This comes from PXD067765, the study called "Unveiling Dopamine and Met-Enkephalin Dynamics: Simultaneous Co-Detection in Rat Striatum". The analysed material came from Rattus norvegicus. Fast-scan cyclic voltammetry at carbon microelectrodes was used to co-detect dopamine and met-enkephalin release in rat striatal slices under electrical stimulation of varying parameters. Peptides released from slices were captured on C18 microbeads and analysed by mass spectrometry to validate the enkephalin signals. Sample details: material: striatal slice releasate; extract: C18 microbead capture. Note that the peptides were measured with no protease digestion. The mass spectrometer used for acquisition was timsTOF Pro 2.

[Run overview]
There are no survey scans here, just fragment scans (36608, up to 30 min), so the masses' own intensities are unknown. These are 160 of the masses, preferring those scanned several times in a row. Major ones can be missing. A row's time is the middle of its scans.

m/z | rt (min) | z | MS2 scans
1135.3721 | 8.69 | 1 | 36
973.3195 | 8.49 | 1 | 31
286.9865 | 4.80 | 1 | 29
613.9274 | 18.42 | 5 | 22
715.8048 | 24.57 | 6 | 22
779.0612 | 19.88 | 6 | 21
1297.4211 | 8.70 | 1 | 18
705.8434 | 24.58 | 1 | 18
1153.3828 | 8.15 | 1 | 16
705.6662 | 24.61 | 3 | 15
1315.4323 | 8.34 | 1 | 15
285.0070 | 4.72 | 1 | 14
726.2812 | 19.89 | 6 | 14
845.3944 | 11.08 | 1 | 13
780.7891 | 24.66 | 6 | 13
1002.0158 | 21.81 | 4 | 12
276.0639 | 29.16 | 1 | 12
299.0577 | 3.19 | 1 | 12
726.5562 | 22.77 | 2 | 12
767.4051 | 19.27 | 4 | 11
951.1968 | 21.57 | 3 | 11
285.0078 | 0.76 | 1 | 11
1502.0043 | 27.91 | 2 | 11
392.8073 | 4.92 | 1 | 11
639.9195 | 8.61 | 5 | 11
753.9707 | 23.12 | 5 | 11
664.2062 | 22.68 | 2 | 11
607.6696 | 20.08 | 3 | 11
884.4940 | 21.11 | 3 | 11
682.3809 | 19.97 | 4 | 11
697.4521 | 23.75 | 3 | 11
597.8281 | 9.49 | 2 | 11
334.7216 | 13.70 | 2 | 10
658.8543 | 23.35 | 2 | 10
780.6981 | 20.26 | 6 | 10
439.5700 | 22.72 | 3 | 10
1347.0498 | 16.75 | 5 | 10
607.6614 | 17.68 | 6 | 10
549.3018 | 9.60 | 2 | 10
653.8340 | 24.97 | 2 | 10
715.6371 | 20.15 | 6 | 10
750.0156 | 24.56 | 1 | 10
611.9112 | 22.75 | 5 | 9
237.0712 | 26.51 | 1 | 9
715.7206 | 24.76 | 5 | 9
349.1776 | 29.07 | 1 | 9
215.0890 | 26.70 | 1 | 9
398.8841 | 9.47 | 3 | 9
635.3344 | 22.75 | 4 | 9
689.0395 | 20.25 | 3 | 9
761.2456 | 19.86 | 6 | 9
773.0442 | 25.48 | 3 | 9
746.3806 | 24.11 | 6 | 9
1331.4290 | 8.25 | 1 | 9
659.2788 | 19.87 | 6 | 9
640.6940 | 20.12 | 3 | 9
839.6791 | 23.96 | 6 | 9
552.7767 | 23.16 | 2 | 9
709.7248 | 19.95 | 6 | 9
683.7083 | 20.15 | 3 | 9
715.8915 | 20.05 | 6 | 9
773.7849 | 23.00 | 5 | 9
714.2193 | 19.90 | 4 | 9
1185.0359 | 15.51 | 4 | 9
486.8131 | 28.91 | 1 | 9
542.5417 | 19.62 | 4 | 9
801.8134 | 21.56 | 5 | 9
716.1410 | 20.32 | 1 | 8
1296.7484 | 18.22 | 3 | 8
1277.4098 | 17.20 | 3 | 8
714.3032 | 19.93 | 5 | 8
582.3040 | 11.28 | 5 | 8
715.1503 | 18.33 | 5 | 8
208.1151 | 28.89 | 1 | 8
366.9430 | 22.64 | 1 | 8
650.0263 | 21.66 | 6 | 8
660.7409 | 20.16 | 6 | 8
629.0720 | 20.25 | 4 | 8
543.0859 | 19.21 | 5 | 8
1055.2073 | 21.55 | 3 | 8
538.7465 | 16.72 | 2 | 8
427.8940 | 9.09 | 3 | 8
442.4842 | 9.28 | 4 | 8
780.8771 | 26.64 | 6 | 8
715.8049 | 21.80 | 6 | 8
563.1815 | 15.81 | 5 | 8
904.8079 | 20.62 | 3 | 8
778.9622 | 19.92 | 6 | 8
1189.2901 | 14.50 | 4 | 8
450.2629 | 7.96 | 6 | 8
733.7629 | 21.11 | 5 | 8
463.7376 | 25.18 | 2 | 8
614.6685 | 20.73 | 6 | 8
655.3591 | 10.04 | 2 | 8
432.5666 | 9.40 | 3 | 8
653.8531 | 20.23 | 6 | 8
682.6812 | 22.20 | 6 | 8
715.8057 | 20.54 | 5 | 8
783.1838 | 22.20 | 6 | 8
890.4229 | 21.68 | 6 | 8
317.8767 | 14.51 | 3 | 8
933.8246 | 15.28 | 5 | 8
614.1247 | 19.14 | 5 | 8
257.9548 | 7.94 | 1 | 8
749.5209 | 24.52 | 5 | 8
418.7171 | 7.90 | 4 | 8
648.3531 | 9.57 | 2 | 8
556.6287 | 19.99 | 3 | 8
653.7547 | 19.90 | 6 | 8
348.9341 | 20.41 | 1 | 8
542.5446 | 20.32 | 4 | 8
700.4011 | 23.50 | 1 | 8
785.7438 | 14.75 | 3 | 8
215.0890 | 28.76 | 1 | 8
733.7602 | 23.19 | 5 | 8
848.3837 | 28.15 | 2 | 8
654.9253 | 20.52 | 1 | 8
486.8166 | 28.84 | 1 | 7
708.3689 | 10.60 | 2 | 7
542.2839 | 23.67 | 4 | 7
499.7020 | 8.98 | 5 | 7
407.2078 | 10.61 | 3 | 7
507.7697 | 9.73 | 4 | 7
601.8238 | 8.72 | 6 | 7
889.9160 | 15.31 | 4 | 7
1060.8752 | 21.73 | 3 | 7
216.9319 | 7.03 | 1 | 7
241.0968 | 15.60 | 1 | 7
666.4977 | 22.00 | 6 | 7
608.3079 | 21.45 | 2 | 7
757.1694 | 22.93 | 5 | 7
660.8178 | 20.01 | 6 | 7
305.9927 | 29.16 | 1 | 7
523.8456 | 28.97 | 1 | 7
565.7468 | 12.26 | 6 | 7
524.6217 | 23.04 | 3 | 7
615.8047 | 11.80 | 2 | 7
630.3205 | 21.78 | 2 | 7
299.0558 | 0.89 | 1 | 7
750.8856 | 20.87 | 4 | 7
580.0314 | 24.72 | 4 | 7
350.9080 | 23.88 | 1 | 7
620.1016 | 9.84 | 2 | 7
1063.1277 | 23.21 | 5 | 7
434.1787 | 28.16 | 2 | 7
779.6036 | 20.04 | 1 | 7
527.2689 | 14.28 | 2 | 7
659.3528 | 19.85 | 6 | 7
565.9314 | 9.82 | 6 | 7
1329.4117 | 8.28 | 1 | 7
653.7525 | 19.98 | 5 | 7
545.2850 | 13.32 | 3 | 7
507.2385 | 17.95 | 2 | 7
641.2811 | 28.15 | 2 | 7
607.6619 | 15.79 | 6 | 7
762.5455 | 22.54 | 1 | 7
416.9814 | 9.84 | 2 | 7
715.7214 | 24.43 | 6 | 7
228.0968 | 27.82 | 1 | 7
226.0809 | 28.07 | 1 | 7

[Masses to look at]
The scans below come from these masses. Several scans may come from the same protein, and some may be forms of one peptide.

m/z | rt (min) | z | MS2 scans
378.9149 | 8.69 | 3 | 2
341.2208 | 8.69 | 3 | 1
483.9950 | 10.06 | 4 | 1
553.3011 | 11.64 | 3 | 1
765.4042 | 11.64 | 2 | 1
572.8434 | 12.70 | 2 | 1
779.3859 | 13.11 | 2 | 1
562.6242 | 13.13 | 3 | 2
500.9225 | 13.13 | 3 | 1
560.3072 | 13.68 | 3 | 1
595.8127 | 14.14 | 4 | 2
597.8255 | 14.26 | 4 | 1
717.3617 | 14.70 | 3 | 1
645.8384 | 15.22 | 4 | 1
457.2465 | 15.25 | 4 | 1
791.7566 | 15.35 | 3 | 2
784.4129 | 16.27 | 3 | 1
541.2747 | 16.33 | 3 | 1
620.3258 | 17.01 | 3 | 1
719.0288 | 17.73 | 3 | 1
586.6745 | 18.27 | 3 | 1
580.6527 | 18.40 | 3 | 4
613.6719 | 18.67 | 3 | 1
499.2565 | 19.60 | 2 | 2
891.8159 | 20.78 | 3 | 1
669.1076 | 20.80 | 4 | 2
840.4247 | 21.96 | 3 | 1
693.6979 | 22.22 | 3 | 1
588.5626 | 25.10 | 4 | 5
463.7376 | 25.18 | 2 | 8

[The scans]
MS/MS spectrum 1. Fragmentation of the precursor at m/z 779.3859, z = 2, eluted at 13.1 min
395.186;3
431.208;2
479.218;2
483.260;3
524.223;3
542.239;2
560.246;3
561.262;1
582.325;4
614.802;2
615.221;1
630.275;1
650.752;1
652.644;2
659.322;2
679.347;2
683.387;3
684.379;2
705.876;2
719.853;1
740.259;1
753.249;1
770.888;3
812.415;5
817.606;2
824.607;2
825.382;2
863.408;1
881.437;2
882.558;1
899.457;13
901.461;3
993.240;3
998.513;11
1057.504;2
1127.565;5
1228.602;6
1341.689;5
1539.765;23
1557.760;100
Matched peaks:
- y4, 483.260
- y5 +V, 582.325
- y6 +T, 683.387
- y7 +E, 812.415
- y8 +S, 899.457
- y9 +V, 998.513
- y10 +E, 1127.565
- y11 +T, 1228.602
- y11++, 614.802
- y12 +L, 1341.689
- b4, 431.208
- b5 +E, 560.246
- b6 +V, 659.322
- y8-H2O, 881.437
- b5-H2O, 542.239
- b10-H2O, 1057.504
- prec-NH3++, 770.888
- prec, 1557.760
- y6 13C, 684.379
Assignment: ESLTEVSETVAQHK
Conf.: 99%

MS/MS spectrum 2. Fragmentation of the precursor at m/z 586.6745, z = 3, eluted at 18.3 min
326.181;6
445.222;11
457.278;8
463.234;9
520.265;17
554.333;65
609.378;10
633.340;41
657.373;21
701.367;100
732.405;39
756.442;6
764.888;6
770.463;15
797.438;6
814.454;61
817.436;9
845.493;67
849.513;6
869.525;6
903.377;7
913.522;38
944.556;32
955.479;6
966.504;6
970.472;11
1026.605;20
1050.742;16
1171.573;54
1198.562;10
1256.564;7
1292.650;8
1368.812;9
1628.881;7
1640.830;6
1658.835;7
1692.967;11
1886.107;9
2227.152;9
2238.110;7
Matched peaks:
- y3 +HLG, 326.181
- y4 +H, 463.234
- y5 +G, 520.265
- y6 +L, 633.340
- y7 +V, 732.405
- y8 +I, 845.493
- y9 +V, 944.556
- b5, 554.333
- b6 +M[Oxidation], 701.367
- b7 +I, 814.454
- b8 +V, 913.522
- b8++, 457.278
- b9 +I, 1026.605
- y4-H2O, 445.222
- b7-NH3, 797.438
- b8-CH4SO, 849.513
Assignment: RLLGNM[Oxidation]IVIVLGHHLG
Conf.: 99%

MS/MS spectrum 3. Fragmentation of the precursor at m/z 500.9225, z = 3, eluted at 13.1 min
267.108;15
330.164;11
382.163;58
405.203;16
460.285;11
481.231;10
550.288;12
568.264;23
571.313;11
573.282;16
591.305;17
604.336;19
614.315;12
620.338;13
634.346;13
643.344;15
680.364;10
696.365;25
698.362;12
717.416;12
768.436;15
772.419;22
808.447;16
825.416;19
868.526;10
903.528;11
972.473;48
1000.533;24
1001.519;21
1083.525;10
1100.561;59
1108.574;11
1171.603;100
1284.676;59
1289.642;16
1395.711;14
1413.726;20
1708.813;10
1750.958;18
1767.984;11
Matched peaks:
- y3 +PEH, 382.163
- y4 +V, 481.231
- y5 +S, 568.264
- y6 +K, 696.365
- y7 +E, 825.416
- y8 +F, 972.473
- y9 +K, 1100.561
- y10 +A, 1171.603
- y11 +I, 1284.676
- y12 +E, 1413.726
- b3 +SEI, 330.164
- y2-H2O, 267.108
- y9-NH3, 1083.525
- y11-NH3++, 634.346
- y12-H2O, 1395.711
- y12-H2O++, 698.362
- int IAKF, 460.285
Assignment: SEIAKFEKSVPEH
Conf.: 99%

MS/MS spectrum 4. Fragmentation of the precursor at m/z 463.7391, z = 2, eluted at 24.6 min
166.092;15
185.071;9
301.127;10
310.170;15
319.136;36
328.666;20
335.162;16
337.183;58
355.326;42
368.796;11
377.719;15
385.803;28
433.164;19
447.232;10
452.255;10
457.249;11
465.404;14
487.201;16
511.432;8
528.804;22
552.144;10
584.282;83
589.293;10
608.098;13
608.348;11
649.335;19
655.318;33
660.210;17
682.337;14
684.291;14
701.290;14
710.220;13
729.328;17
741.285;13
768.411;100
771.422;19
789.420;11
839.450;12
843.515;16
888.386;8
Matched peaks:
- y2 +YH, 319.136
- y3 +K, 447.232
- y4 +H, 584.282
- y5 +A, 655.318
- y6 +L, 768.411
- y7 +A, 839.450
- b6, 608.348
- b7 +Y, 771.422
- y2-H2O, 301.127
Assignment: SALAHKYH
Conf.: 99%

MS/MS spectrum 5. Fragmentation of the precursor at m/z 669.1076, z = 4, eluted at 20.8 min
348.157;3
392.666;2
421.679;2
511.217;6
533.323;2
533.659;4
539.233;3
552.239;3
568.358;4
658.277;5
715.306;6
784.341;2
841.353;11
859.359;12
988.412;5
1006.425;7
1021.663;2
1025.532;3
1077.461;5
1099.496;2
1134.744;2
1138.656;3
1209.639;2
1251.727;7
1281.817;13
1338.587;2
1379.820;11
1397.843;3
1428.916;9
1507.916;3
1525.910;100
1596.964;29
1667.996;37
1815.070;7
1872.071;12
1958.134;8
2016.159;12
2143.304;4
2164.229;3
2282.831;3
Matched peaks:
- y8, 1021.663
- y9 +I, 1134.744
- y10 +F, 1281.817
- y12 +PF, 1525.910
- y13 +A, 1596.964
- y14 +A, 1667.996
- y15 +F, 1815.070
- y16 +G, 1872.071
- y18 +GS, 2016.159
- b3 +M[Oxidation]TV, 348.157
- b4 +Y, 511.217
- b5 +F, 658.277
- b6 +G, 715.306
- b8 +SG, 859.359
- b9 +F, 1006.425
- b10 +A, 1077.461
- b8-H2O, 841.353
- b9-H2O, 988.412
Assignment: M[Oxidation]TVYFGSGFAAPFFIVRHQLLKK
Conf.: 99%

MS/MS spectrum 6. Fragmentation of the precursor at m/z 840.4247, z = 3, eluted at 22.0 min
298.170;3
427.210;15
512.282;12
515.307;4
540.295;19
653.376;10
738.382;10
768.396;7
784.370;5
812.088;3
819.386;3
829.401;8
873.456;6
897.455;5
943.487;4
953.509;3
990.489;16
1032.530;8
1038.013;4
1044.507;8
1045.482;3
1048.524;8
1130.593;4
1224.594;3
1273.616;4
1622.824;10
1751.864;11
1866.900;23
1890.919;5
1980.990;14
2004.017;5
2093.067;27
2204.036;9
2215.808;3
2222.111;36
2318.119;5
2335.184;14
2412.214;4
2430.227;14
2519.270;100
Matched peaks:
- y5, 515.307
- y8 +KDD, 873.456
- y11 +VSA, 1130.593
- y14++ +PTF, 738.382
- y15 +F, 1622.824
- y16 +E, 1751.864
- y17 +D, 1866.900
- y18++ +I, 990.489
- y19 +I, 2093.067
- y20 +E, 2222.111
- y21 +I, 2335.184
- b3 +SPI, 298.170
- b4 +E, 427.210
- b5 +I, 540.295
- b6 +I, 653.376
- b7 +D, 768.396
- b8 +E, 897.455
- b9 +F, 1044.507
- b22, 2430.227
- y20-H2O, 2204.036
- y21-NH3, 2318.119
- b11-H2O, 1224.594
- b19-NH3++, 1038.013
- b22-H2O, 2412.214
- prec, 2519.270
Assignment: SPIEIIDEFPTFVSAKDDSPKLA
Conf.: 99%

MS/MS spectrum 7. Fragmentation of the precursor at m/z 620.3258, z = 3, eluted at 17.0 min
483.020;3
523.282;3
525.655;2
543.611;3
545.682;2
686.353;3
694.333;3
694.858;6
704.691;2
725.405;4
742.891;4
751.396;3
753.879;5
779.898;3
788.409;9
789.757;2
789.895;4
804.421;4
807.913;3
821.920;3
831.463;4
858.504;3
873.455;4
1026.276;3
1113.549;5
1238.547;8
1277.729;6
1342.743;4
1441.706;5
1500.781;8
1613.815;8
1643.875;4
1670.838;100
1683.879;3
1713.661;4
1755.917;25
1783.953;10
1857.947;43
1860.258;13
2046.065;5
Matched peaks:
- y15++, 788.409
- y17++ +GI, 873.455
- b12, 1342.743
- b14++ +AA, 742.891
- b15 +E, 1613.815
- b16 +G, 1670.838
- b17 +L, 1783.953
- y15-NH3++, 779.898
- b7-H2O, 725.405
- a17, 1755.917
Assignment: [Acetyl]-AGIAM[Oxidation]KLAKDREAAEGLG
Conf.: 90%

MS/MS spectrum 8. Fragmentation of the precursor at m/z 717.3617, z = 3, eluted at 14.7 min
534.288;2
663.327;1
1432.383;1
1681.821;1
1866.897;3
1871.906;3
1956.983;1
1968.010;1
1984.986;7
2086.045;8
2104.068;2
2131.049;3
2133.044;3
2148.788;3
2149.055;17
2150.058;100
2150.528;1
Matched peaks:
- y14, 1681.821
- y16 +GK, 1866.897
- b10++, 534.288
- b17, 1871.906
- b18 +I, 1984.986
- b18-NH3, 1968.010
- a18, 1956.983
- prec, 2150.058
Assignment: SPVGKEDRVVSPEKTM[Oxidation]DIF
Conf.: 90%

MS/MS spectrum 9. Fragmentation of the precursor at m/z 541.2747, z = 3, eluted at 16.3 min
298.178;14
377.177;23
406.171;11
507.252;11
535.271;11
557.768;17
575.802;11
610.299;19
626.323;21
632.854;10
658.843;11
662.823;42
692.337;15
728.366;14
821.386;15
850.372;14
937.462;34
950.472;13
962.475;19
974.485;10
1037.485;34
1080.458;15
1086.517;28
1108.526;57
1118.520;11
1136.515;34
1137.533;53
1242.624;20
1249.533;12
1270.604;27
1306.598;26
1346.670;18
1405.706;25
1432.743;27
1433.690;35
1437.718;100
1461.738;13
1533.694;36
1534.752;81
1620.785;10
Matched peaks:
- y8, 950.472
- y9 +S, 1037.485
- y10 +V, 1136.515
- y12++ +ST, 662.823
- y13 +L, 1437.718
- y14 +P, 1534.752
- b3 +SPL, 298.178
- b12, 1270.604
- b13 +Y, 1433.690
- y10-H2O, 1118.520
- y11-H2O++, 610.299
- y12-H2O, 1306.598
- a12, 1242.624
- a13, 1405.706
- prec-H2O+++, 535.271
Assignment: SPLSTVSFKEHGYLG
Conf.: 99%

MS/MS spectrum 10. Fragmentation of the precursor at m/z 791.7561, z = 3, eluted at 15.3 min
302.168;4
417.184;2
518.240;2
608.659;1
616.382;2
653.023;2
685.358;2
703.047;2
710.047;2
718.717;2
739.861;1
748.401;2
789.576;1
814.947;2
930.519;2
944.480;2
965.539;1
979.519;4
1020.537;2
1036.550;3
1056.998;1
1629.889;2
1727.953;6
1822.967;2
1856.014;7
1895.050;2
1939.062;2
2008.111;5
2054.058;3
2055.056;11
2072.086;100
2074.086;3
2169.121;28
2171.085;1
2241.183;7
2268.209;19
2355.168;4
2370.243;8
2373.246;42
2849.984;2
Matched peaks:
- y3 +PVS, 302.168
- y5 +TD, 518.240
- y9, 944.480
- b6, 616.382
- b15++, 814.947
- b16 +V, 1727.953
- b17 +Q, 1856.014
- b19 +TD, 2072.086
- b19++, 1036.550
- b20 +P, 2169.121
- b21 +V, 2268.209
- b18-H2O, 1939.062
- b19-CH4SO, 2008.111
- b19-H2O, 2054.058
- b19-NH3, 2055.056
- prec, 2373.246
Assignment: GFLKGLGPKRM[Oxidation]LDAQVQTDPVS
Conf.: 90%

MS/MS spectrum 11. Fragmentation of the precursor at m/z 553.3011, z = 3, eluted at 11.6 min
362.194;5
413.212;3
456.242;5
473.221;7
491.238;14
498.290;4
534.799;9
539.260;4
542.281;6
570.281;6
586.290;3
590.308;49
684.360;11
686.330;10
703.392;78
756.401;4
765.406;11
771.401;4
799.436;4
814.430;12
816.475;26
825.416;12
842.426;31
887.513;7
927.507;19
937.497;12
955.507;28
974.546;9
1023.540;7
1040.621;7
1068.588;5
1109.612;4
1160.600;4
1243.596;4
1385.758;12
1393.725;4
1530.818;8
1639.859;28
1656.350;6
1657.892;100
Matched peaks:
- y3 +NTK, 362.194
- y4 +E, 491.238
- y5 +V, 590.308
- y6 +L, 703.392
- y7 +I, 816.475
- y8 +A, 887.513
- y9 +S, 974.546
- y11 +GE, 1160.600
- y13 +PK, 1385.758
- y15++ +GS, 765.406
- b5, 498.290
- b7 +GE, 684.360
- b8 +S, 771.401
- b9 +A, 842.426
- b10 +I, 955.507
- b11 +L, 1068.588
- b11++, 534.799
- b15++, 756.401
- y4-H2O, 473.221
- y7-NH3, 799.436
- b9-NH3, 825.416
- b9-NH3++, 413.212
- b10-H2O, 937.497
- b14-NH3, 1393.725
- a9, 814.430
- a10, 927.507
- prec, 1657.892
- int LVEN, 456.242
- int PKGESA, 570.281
Assignment: KGSPKGESAILVENTK
Conf.: 99%

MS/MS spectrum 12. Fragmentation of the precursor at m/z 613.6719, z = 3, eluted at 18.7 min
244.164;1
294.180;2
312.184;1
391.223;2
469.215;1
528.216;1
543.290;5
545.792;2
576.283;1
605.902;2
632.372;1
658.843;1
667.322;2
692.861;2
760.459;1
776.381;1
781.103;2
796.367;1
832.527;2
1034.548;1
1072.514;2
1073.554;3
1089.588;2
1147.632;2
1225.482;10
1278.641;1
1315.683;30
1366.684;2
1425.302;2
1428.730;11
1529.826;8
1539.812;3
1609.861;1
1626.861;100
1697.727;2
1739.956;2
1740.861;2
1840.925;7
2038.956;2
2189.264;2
Matched peaks:
- y2 +PK, 244.164
- y3 +F, 391.223
- y5 +QL, 632.372
- y6 +K, 760.459
- y9 +EEA, 1089.588
- y11 +PE, 1315.683
- y12 +L, 1428.730
- y13 +T, 1529.826
- y14 +P, 1626.861
- y15 +L, 1739.956
- y14-NH3, 1609.861
- int LPT-H2O, 294.180
- int LPT, 312.184
- int PTLPEE, 667.322
Assignment: VLPTLPEEEAKQLFPK
Conf.: 99%

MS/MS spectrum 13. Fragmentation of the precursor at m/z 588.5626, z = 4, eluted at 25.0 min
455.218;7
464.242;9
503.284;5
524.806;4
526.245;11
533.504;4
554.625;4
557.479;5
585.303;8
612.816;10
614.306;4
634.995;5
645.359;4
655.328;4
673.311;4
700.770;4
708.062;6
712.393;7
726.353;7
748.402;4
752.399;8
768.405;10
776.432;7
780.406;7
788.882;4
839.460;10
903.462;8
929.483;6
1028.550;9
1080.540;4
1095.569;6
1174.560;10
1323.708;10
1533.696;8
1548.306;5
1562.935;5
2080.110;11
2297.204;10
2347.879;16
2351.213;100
Compared with scan 4, the neutral mass is about 1424.76 Da heavier. Recurring here: that scan's y5, y6 and y7.
Matched peaks:
- y5, 655.328
- y6 +L, 768.405
- y7 +A, 839.460
- y12++, 612.816
- y13 +V, 1323.708
- b5, 455.218
- b6 +A, 526.245
- b7 +F, 673.311
- b9 +QK, 929.483
- b10 +V, 1028.550
- b16-NH3++, 748.402
- prec, 2351.213
Assignment: PSAQAAFQKVVAGVASALAHKYH
Conf.: 90%

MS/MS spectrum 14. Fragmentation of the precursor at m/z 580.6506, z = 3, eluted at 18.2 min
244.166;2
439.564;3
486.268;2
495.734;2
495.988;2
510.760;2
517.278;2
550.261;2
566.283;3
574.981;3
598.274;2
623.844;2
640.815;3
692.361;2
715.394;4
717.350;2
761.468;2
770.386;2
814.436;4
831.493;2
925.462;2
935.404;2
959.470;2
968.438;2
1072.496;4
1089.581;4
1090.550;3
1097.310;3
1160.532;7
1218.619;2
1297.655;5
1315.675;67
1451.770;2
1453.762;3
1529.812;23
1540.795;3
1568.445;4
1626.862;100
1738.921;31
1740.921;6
Compared with scan 12, this peptide measures about 99.06 Da lighter. The peaks in common include scan 12's y2, y9, y11, y13 and y14.
Matched peaks:
- y2 +PK, 244.166
- y7, 831.493
- y9 +EE, 1089.581
- y10 +E, 1218.619
- y11 +P, 1315.675
- y13 +TL, 1529.812
- y14 +P, 1626.862
- y11-H2O, 1297.655
- b10-H2O, 1090.550
- prec-NH3+++, 574.981
- int QLFP, 486.268
Assignment: LPTLPEEEAKQLFPK
Conf.: 98%

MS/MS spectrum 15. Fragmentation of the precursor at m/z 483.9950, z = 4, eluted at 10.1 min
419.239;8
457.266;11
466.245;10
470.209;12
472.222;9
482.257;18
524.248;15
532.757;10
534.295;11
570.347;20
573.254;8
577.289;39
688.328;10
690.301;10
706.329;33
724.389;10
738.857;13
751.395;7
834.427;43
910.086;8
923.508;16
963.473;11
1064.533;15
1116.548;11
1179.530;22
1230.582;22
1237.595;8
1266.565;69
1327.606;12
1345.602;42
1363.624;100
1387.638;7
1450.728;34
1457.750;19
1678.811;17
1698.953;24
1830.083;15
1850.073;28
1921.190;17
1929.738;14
Matched peaks:
- y5, 577.289
- y6 +E, 706.329
- y7 +K, 834.427
- y8 +E, 963.473
- y9 +T, 1064.533
- y9++, 532.757
- y10 +D, 1179.530
- y11 +S, 1266.565
- y12 +P, 1363.624
- y13++ +L, 738.857
- y16++++ +EKK, 466.245
- b4, 457.266
- b5 +L, 570.347
- y6-H2O, 688.328
- y9-NH3++, 524.248
- y12-H2O, 1345.602
Assignment: AEKKLPSDTEKEDRSLS
Conf.: 99%

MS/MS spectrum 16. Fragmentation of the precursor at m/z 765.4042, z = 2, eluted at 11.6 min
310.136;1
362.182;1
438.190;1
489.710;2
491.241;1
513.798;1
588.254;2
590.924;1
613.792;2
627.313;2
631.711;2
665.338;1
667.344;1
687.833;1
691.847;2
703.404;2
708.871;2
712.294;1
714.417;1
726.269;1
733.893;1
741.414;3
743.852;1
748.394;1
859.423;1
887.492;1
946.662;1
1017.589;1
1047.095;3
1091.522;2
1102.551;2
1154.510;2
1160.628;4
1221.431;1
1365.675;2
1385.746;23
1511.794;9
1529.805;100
Against scan 11, the neutral mass is about 128.09 Da lighter. Shared peaks include scan 11's y4, y6 and y13.
Matched peaks:
- y4, 491.241
- y6 +LV, 703.404
- y8 +AI, 887.492
- y11 +GES, 1160.628
- y13 +PK, 1385.746
- b14-H2O, 1365.675
- prec, 1529.805
Assignment: GSPKGESAILVENTK
Conf.: 90%

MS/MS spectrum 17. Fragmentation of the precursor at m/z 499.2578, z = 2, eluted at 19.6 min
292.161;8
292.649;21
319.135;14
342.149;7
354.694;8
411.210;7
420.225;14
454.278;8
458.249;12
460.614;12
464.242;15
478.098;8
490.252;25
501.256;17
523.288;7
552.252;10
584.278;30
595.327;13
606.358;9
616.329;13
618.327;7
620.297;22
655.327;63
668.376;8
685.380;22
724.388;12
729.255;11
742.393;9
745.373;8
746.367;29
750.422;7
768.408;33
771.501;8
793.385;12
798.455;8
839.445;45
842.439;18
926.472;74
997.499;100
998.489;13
Against scan 4, the neutral mass is about 71.04 Da heavier. The peaks in common include scan 4's y2, y4, y5, y6 and y7.
Matched peaks:
- y2 +YH, 319.135
- y4 +HK, 584.278
- y4++, 292.649
- y5 +A, 655.327
- y6 +L, 768.408
- y7 +A, 839.445
- y7++, 420.225
- y8 +S, 926.472
- b8, 842.439
- prec-H2O++, 490.252
- prec, 997.499
- int KY, 292.161
- prec 13C, 998.489
Assignment: ASALAHKYH
Conf.: 98%

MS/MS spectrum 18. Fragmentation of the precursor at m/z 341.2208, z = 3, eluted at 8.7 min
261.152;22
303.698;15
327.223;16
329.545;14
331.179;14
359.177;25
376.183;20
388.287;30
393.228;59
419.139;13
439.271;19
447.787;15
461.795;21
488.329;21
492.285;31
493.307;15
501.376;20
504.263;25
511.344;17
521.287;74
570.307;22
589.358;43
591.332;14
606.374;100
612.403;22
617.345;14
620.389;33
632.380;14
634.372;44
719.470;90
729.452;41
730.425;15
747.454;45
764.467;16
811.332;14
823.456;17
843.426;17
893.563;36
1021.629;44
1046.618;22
Matched peaks:
- y3 +LKK, 388.287
- y4 +L, 501.376
- y7++ +RHQ, 461.795
- b3 +VRH, 393.228
- b4 +Q, 521.287
- b4++, 261.152
- b5 +L, 634.372
- b6 +L, 747.454
- y5-NH3, 612.403
- b4-NH3, 504.263
- b5-NH3, 617.345
- b6-H2O, 729.452
- b6-NH3, 730.425
- a5, 606.374
- int HQLL, 492.285
Assignment: VRHQLLKK
Conf.: 90%

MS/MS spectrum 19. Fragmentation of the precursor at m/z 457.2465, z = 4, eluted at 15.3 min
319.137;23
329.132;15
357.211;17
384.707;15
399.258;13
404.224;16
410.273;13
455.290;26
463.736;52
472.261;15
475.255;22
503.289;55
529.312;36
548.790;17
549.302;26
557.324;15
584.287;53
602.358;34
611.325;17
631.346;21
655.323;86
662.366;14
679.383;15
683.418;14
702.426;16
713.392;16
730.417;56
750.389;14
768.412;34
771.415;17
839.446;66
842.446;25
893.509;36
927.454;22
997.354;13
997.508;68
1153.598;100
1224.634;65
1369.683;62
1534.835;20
Compared with scan 13, the neutral mass is about 525.26 Da lighter. Shared peaks include that scan's y5, y6 and y7. Shifted by that mass: scan 13's b9 to 404.224 (b3 here), b10 to 503.289 (b4 here).
Matched peaks:
- y2 +YH, 319.137
- y4 +HK, 584.287
- y5 +A, 655.323
- y6 +L, 768.412
- y6++, 384.707
- y7 +A, 839.446
- y8++ +S, 463.736
- y9 +A, 997.508
- y10++ +V, 548.790
- y11 +G, 1153.598
- y12 +A, 1224.634
- b3 +FQK, 404.224
- b4 +V, 503.289
- b5 +V, 602.358
- b7 +AG, 730.417
- b7-NH3, 713.392
- a7, 702.426
- int QKVV, 455.290
Assignment: FQKVVAGVASALAHKYH
Conf.: 90%

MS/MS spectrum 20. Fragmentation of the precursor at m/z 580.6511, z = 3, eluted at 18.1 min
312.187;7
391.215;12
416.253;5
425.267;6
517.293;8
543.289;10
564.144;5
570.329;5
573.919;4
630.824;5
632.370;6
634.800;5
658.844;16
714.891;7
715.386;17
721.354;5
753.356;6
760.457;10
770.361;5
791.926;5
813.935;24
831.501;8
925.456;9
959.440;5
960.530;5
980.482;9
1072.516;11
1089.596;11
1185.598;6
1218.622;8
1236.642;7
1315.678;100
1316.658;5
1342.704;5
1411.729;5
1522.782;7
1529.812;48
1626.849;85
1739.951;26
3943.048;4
Same precursor as scan 14 and at about the same time. Recurring here: scan 14's y7, y9, y10, y11, y13 and y14.
Matched peaks:
- y5, 632.370
- y6 +K, 760.457
- y7 +A, 831.501
- y7++, 416.253
- y8 +E, 960.530
- y9 +E, 1089.596
- y10 +E, 1218.622
- y11 +P, 1315.678
- y12++ +L, 714.891
- y13 +T, 1529.812
- y14 +P, 1626.849
- y14++, 813.935
- b3 +LPT, 312.187
- b4 +L, 425.267
- b9, 980.482
- b11 +KQ, 1236.642
- y12-NH3, 1411.729
- prec, 1739.951
Assignment: LPTLPEEEAKQLFPK
Conf.: 99%

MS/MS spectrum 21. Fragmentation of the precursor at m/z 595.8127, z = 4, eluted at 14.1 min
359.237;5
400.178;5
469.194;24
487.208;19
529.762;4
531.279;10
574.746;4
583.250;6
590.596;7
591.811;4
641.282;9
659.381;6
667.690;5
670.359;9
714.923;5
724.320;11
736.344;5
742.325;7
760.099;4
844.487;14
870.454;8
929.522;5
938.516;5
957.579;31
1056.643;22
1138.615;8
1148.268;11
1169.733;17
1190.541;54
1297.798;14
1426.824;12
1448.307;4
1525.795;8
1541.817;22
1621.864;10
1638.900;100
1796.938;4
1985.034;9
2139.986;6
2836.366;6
Matched peaks:
- y3 +IAR, 359.237
- y5 +GD, 531.279
- y6 +K, 659.381
- y8 +GK, 844.487
- y9 +L, 957.579
- y10 +V, 1056.643
- y11 +L, 1169.733
- y12 +Q, 1297.798
- y13 +E, 1426.824
- y14 +D, 1541.817
- y15 +P, 1638.900
- y16++ +T, 870.454
- y17 +G, 1796.938
- b5, 487.208
- b7 +PG, 641.282
- b8 +T, 742.325
- y15-NH3, 1621.864
- y18-H2O++, 938.516
- y22-NH3++, 1138.615
- b5-H2O, 469.194
- b8-H2O, 724.320
- int PSSQ, 400.178
Assignment: SPSSQPGTPDEQLVLGKKGDIAR
Conf.: 99%

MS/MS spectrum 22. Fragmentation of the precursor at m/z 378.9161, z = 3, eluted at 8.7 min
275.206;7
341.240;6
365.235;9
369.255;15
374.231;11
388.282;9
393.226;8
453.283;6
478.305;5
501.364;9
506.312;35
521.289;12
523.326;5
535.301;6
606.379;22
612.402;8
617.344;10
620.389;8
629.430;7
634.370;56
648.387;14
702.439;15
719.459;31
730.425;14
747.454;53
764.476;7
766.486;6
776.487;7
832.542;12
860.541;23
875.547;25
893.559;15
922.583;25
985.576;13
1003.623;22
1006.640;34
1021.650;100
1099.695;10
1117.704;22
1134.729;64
Against scan 18, the neutral mass is about 113.09 Da heavier. The peaks in common include scan 18's y3 and y4. Moved by the same mass: that scan's b3 to 506.312 (b4 here), b4 to 634.370 (b5 here), b5 to 747.454 (b6 here), b6 to 860.541 (b7 here).
Matched peaks:
- y2 +KK, 275.206
- y3 +L, 388.282
- y4 +L, 501.364
- y5 +Q, 629.430
- y6 +H, 766.486
- y7 +R, 922.583
- y8 +V, 1021.650
- b3 +IVR, 369.255
- b4 +H, 506.312
- b5 +Q, 634.370
- b6 +L, 747.454
- b6++, 374.231
- b7 +L, 860.541
- y5-NH3, 612.402
- y7-NH3++, 453.283
- b5-NH3, 617.344
- b6-NH3, 730.425
- a5, 606.379
- a6, 719.459
- a7, 832.542
- prec, 1134.729
- int VRH, 393.226
- int VRHQ, 521.289
- int RHQL, 535.301
Assignment: IVRHQLLKK
Conf.: 99%

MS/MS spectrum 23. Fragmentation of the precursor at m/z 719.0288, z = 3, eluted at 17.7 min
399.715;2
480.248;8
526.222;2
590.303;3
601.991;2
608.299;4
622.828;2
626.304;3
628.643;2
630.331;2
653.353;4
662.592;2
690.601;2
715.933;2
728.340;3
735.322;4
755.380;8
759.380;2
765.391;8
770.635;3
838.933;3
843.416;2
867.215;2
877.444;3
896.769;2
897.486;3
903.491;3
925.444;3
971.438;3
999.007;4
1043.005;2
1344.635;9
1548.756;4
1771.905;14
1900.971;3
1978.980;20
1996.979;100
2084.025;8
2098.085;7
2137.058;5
Matched peaks:
- y4, 480.248
- y5 +Q, 608.299
- y6 +F, 755.380
- y8 +ES, 971.438
- y11 +PYL, 1344.635
- y13++ +GK, 765.391
- y15 +EL, 1771.905
- y17 +PQ, 1996.979
- y17++, 999.007
- y18 +S, 2084.025
- b6, 626.304
- y12-NH3++, 728.340
- y15-H2O++, 877.444
- y17-H2O, 1978.980
- int PQELGK, 653.353
Assignment: ASPQELGKPYLESFQPNLH
Conf.: 99%

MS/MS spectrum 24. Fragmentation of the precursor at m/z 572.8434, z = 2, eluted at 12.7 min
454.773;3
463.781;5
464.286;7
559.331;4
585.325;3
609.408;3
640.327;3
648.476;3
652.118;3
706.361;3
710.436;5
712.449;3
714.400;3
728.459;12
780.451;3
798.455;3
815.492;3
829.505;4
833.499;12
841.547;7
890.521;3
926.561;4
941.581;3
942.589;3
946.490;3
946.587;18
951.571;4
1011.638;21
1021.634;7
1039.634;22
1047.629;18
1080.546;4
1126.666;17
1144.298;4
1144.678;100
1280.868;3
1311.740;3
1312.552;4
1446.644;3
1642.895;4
Matched peaks:
- y7, 833.499
- y8 +L, 946.587
- y9 +T, 1047.629
- b7, 798.455
- b8 +K, 926.561
- b8++, 463.781
- b9 +I, 1039.634
- y7-H2O, 815.492
- b7-H2O, 780.451
- b8-H2O++, 454.773
- b9-H2O, 1021.634
- a9, 1011.638
- prec, 1144.678
Assignment: PTLTKKEKIS
Conf.: 98%

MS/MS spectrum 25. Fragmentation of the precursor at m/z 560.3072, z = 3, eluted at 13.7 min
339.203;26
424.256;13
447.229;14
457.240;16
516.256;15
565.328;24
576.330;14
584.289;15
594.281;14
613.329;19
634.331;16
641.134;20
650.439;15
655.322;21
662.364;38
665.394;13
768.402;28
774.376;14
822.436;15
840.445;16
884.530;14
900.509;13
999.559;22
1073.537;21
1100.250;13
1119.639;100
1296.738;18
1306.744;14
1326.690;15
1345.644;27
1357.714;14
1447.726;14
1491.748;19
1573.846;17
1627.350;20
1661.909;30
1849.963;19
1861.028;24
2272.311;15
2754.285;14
Against scan 19, the neutral mass is about 147.06 Da lighter. Recurring here: that scan's y4, y5 and y6.
Matched peaks:
- y3 +KYH, 447.229
- y4 +H, 584.289
- y5 +A, 655.322
- y6 +L, 768.402
- y13++, 662.364
- b3-NH3, 339.203
- b6-H2O, 565.328
- b7-NH3, 665.394
Assignment: QKVVAGVASALAHKYH
Conf.: 90%

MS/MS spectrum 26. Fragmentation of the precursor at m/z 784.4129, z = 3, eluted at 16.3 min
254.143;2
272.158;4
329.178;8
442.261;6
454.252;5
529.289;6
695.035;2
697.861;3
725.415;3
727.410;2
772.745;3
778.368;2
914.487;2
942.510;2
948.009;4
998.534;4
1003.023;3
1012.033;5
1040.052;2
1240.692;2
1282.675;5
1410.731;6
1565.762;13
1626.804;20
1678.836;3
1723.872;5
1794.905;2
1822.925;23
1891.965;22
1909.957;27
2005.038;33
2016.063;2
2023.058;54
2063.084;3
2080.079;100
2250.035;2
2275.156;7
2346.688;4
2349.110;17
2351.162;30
Matched peaks:
- y3 +PVG, 272.158
- y4 +G, 329.178
- y5 +I, 442.261
- y6 +S, 529.289
- y8 +PV, 725.415
- b12, 1282.675
- b13 +Q, 1410.731
- b15 +TD, 1626.804
- b16 +P, 1723.872
- b17 +V, 1822.925
- b18 +S, 1909.957
- b19 +I, 2023.058
- b19++, 1012.033
- b20 +G, 2080.079
- y3-H2O, 254.143
- y17-CH4SO, 1678.836
- b18-H2O, 1891.965
- b19-H2O, 2005.038
- b19-H2O++, 1003.023
- b20-CH4SO, 2016.063
Assignment: GLGPKRM[Oxidation]LDAQVQTDPVSIGPVG
Conf.: 90%

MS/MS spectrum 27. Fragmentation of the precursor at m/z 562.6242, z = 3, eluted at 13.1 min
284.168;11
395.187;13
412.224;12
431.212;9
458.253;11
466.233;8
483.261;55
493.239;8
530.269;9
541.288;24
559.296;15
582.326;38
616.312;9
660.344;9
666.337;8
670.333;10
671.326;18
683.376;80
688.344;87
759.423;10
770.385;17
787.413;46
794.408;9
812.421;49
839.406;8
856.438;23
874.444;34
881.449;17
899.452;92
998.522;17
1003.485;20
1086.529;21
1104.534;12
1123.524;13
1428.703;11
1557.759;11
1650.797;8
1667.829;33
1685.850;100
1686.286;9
Against scan 1, this peptide measures about 128.09 Da heavier. Shared peaks include scan 1's y4, y5, y6, y7, y8 and y9. Moved by the same mass: scan 1's b4 to 559.296 (b5 here), b5 to 688.344 (b6 here), b6 to 787.413 (b7 here).
Matched peaks:
- y2 +HK, 284.168
- y3 +Q, 412.224
- y4 +A, 483.261
- y5 +V, 582.326
- y6 +T, 683.376
- y7 +E, 812.421
- y8 +S, 899.452
- y9 +V, 998.522
- y13, 1428.703
- y14 +E, 1557.759
- b4, 458.253
- b5 +T, 559.296
- b6 +E, 688.344
- b7 +V, 787.413
- b8 +S, 874.444
- b9 +E, 1003.485
- b10 +T, 1104.534
- b14++, 770.385
- y4-NH3, 466.233
- y6-NH3, 666.337
- y7-H2O, 794.408
- y8-H2O, 881.449
- b5-H2O, 541.288
- b6-H2O, 670.333
- b6-NH3, 671.326
- b8-H2O, 856.438
- b9-H2O++, 493.239
- b10-H2O, 1086.529
- a6, 660.344
- a7, 759.423
- prec, 1685.850
- int ESLT, 431.212
Assignment: KESLTEVSETVAQHK
Conf.: 99%

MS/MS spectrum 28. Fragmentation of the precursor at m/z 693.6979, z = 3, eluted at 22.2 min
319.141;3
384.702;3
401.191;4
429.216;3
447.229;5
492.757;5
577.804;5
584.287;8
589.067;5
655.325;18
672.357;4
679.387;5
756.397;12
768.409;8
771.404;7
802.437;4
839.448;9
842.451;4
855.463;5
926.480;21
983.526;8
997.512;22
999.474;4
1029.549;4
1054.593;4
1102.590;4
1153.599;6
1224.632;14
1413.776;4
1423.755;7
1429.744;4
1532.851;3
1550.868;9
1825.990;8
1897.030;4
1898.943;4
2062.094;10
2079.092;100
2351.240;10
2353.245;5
Compared with scan 19, this peptide measures about 253.11 Da heavier. The peaks in common include that scan's y2, y4, y5, y6, y6++, y7, y9 and y12. Moved by the same mass: that scan's b4 to 756.397 (b7 here), b5 to 855.463 (b8 here), b7 to 983.526 (b10 here).
Matched peaks:
- y2 +YH, 319.141
- y3 +K, 447.229
- y4 +H, 584.287
- y5 +A, 655.325
- y6 +L, 768.409
- y6++, 384.702
- y7 +A, 839.448
- y9 +AS, 997.512
- y12 +AGV, 1224.632
- y15 +KVV, 1550.868
- y17 +FQ, 1825.990
- y18 +A, 1897.030
- b7, 756.397
- b8 +V, 855.463
- b10 +AG, 983.526
- y3-H2O, 429.216
- y15-H2O, 1532.851
- prec, 2079.092
Assignment: [Gln->pyro-Glu]-QAAFQKVVAGVASALAHKYH
Conf.: 99%

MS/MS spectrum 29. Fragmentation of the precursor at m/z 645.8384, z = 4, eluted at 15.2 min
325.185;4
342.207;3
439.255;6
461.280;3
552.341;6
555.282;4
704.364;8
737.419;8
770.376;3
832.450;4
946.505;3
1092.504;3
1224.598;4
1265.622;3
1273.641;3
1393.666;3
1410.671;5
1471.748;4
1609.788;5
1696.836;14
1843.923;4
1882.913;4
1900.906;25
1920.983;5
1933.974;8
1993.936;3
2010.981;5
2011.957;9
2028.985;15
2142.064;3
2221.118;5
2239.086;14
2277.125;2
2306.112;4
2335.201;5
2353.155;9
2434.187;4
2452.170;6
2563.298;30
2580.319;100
Matched peaks:
- y3 +WKK, 461.280
- y5 +NE, 704.364
- y6 +K, 832.450
- y7 +N, 946.505
- y8++ +Y, 555.282
- y9 +D, 1224.598
- y10 +W, 1410.671
- y12 +AK, 1609.788
- y13 +S, 1696.836
- y14 +F, 1843.923
- y15 +G, 1900.906
- y16 +Q, 2028.985
- y17 +I, 2142.064
- y18 +P, 2239.086
- y19 +N, 2353.155
- y20 +V, 2452.170
- b3 +KVN, 342.207
- b4 +P, 439.255
- b5 +I, 552.341
- b7 +QG, 737.419
- b13, 1471.748
- b19, 2306.112
- b20 +K, 2434.187
- y8-NH3, 1092.504
- y10-NH3, 1393.666
- y15-H2O, 1882.913
- y16-H2O, 2010.981
- y16-NH3, 2011.957
- y18-H2O, 2221.118
- b3-NH3, 325.185
- prec, 2580.319
Assignment: KVNPIQGFSAKWDYNKNEWKK
Conf.: 99%

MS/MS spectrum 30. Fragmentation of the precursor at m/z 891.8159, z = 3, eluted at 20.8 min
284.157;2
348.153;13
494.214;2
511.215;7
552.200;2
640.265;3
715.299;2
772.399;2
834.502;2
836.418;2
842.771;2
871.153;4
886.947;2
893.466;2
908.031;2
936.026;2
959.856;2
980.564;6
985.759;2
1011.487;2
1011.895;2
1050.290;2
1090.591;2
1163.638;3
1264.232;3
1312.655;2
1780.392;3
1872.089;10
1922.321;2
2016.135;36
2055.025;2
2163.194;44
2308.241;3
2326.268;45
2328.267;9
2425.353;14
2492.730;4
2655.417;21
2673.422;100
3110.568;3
Same neutral mass as scan 5, in a different charge state and at about the same time. Shared peaks include scan 5's b3, b4, b6, y16 and y18.
Matched peaks:
- y14++, 834.502
- y15++ +F, 908.031
- y16 +G, 1872.089
- y18 +GS, 2016.135
- y19 +F, 2163.194
- y20 +Y, 2326.268
- y20++, 1163.638
- y21 +V, 2425.353
- b3 +M[Oxidation]TV, 348.153
- b4 +Y, 511.215
- b6 +FG, 715.299
- y20-H2O, 2308.241
- b3-CH4SO, 284.157
- b5-H2O, 640.265
- prec, 2673.422
Assignment: M[Oxidation]TVYFGSGFAAPFFIVRHQLLKK
Conf.: 90%

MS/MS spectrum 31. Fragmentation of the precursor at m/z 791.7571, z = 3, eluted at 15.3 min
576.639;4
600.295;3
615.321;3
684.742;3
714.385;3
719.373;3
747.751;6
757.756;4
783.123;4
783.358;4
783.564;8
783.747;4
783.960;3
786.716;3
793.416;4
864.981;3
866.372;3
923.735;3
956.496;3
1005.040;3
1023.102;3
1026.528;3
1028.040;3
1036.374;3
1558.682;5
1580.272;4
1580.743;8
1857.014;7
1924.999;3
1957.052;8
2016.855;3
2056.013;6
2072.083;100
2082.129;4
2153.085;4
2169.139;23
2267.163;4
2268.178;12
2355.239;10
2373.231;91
Same precursor as scan 10 and at about the same time. Recurring here: scan 10's b19, b20 and b21.
Matched peaks:
- b18, 1957.052
- b19 +D, 2072.083
- b20 +P, 2169.139
- b21 +V, 2268.178
- y14-H2O++, 793.416
- b19-NH3++, 1028.040
- prec, 2373.231
Assignment: GFLKGLGPKRM[Oxidation]LDAQVQTDPVS
Conf.: 60%

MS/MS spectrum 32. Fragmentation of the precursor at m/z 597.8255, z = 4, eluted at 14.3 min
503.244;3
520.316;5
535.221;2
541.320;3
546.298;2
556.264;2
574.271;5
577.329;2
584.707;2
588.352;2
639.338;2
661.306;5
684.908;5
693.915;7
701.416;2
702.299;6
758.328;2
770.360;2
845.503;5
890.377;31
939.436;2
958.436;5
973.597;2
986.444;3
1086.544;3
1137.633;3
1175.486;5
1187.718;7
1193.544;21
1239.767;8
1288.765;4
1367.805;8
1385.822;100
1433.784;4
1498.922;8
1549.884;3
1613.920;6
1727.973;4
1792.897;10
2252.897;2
Matched peaks:
- y5, 588.352
- y7 +KE, 845.503
- y8 +K, 973.597
- y10 +LT, 1187.718
- y11 +T, 1288.765
- y12 +P, 1385.822
- y13 +I, 1498.922
- y14 +D, 1613.920
- y15 +N, 1727.973
- b5, 503.244
- b6 +A, 574.271
- b7 +S, 661.306
- b9 +ND, 890.377
- y12-H2O, 1367.805
- y12-NH3++, 684.908
- b6-H2O, 556.264
- b8-NH3, 758.328
- b10-NH3, 986.444
Assignment: STKDAASNDIPTLTKKEKISLQ
Conf.: 99%

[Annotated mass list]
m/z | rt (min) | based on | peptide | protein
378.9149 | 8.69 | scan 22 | IVRHQLLKK | Cox7c
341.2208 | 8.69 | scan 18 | VRHQLLKK | Cox7c
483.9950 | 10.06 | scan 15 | AEKKLPSDTEKEDRSLS | Rtn4
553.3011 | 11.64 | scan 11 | KGSPKGESAILVENTK | Rtn4
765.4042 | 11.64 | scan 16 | GSPKGESAILVENTK | Rtn4
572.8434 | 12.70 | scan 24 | PTLTKKEKIS | Rtn4
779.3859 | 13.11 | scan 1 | ESLTEVSETVAQHK | Rtn4
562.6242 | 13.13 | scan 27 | KESLTEVSETVAQHK | Rtn4
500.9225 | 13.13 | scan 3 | SEIAKFEKSVPEH | Rtn4
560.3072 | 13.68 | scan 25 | QKVVAGVASALAHKYH | Hbb (or a close relative)
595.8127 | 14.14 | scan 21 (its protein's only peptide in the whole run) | SPSSQPGTPDEQLVLGKKGDIAR | Ermn (rests on one peptide)
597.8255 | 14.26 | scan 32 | STKDAASNDIPTLTKKEKISLQ | Rtn4
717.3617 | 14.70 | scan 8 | SPVGKEDRVVSPEKTM[Oxidation]DIF | Rtn4
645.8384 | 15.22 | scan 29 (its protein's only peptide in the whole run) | KVNPIQGFSAKWDYNKNEWKK | Cox4i1 (rests on one peptide)
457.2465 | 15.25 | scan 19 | FQKVVAGVASALAHKYH | Hbb (or a close relative)
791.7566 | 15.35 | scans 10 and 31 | GFLKGLGPKRM[Oxidation]LDAQVQTDPVS | Bcas1
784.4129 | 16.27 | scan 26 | GLGPKRM[Oxidation]LDAQVQTDPVSIGPVG | Bcas1
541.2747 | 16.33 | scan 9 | SPLSTVSFKEHGYLG | Rtn4
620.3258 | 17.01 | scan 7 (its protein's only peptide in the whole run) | [Acetyl]-AGIAM[Oxidation]KLAKDREAAEGLG | Capn2 (rests on one peptide)
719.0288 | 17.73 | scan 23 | ASPQELGKPYLESFQPNLH | Rtn4
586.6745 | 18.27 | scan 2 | RLLGNM[Oxidation]IVIVLGHHLG | Hbb (or a close relative)
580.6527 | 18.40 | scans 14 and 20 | LPTLPEEEAKQLFPK | Prdx6
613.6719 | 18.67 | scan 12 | VLPTLPEEEAKQLFPK | Prdx6
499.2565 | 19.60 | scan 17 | ASALAHKYH | Hbb (or a close relative)
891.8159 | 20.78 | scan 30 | M[Oxidation]TVYFGSGFAAPFFIVRHQLLKK | Cox7c
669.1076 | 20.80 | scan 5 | M[Oxidation]TVYFGSGFAAPFFIVRHQLLKK | Cox7c
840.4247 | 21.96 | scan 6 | SPIEIIDEFPTFVSAKDDSPKLA | Rtn4
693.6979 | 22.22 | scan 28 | [Gln->pyro-Glu]-QAAFQKVVAGVASALAHKYH | Hbb (or a close relative)
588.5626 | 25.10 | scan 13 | PSAQAAFQKVVAGVASALAHKYH | a variant or close relative of Hbb
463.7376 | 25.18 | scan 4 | SALAHKYH | Hbb (or a close relative)

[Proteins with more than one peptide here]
- Scans 1, 3, 6, 8, 9, 11, 15, 16, 23, 24, 27 and 32: 12 peptides of Reticulon-4 (Rtn4, Q9JK11). These scans cover residues 227-241, 293-308, 333-351, 696-708, 745-759, 765-805, 837-859 and 948-964 of its 1163 residues.
- Scans 2, 4, 13, 17, 19, 25 and 28: 7 peptides of Hemoglobin subunit beta-1 (Hbb, P02091) or of its close relatives.
- Scans 5, 18, 22 and 30: 3 peptides of Cytochrome c oxidase subunit 7C, mitochondrial (Cox7c, P80432). These scans cover residues 41-63 of its 63 residues.
- Scans 10 and 26: 2 peptides of Breast carcinoma-amplified sequence 1 homolog (Bcas1, Q3ZB98). These scans cover residues 560-586 of its 589 residues. Scan 31 may belong here too.
- Scans 12, 14 and 20: 2 peptides of Peroxiredoxin-6 (Prdx6, O35244). These scans cover residues 189-204 of its 224 residues.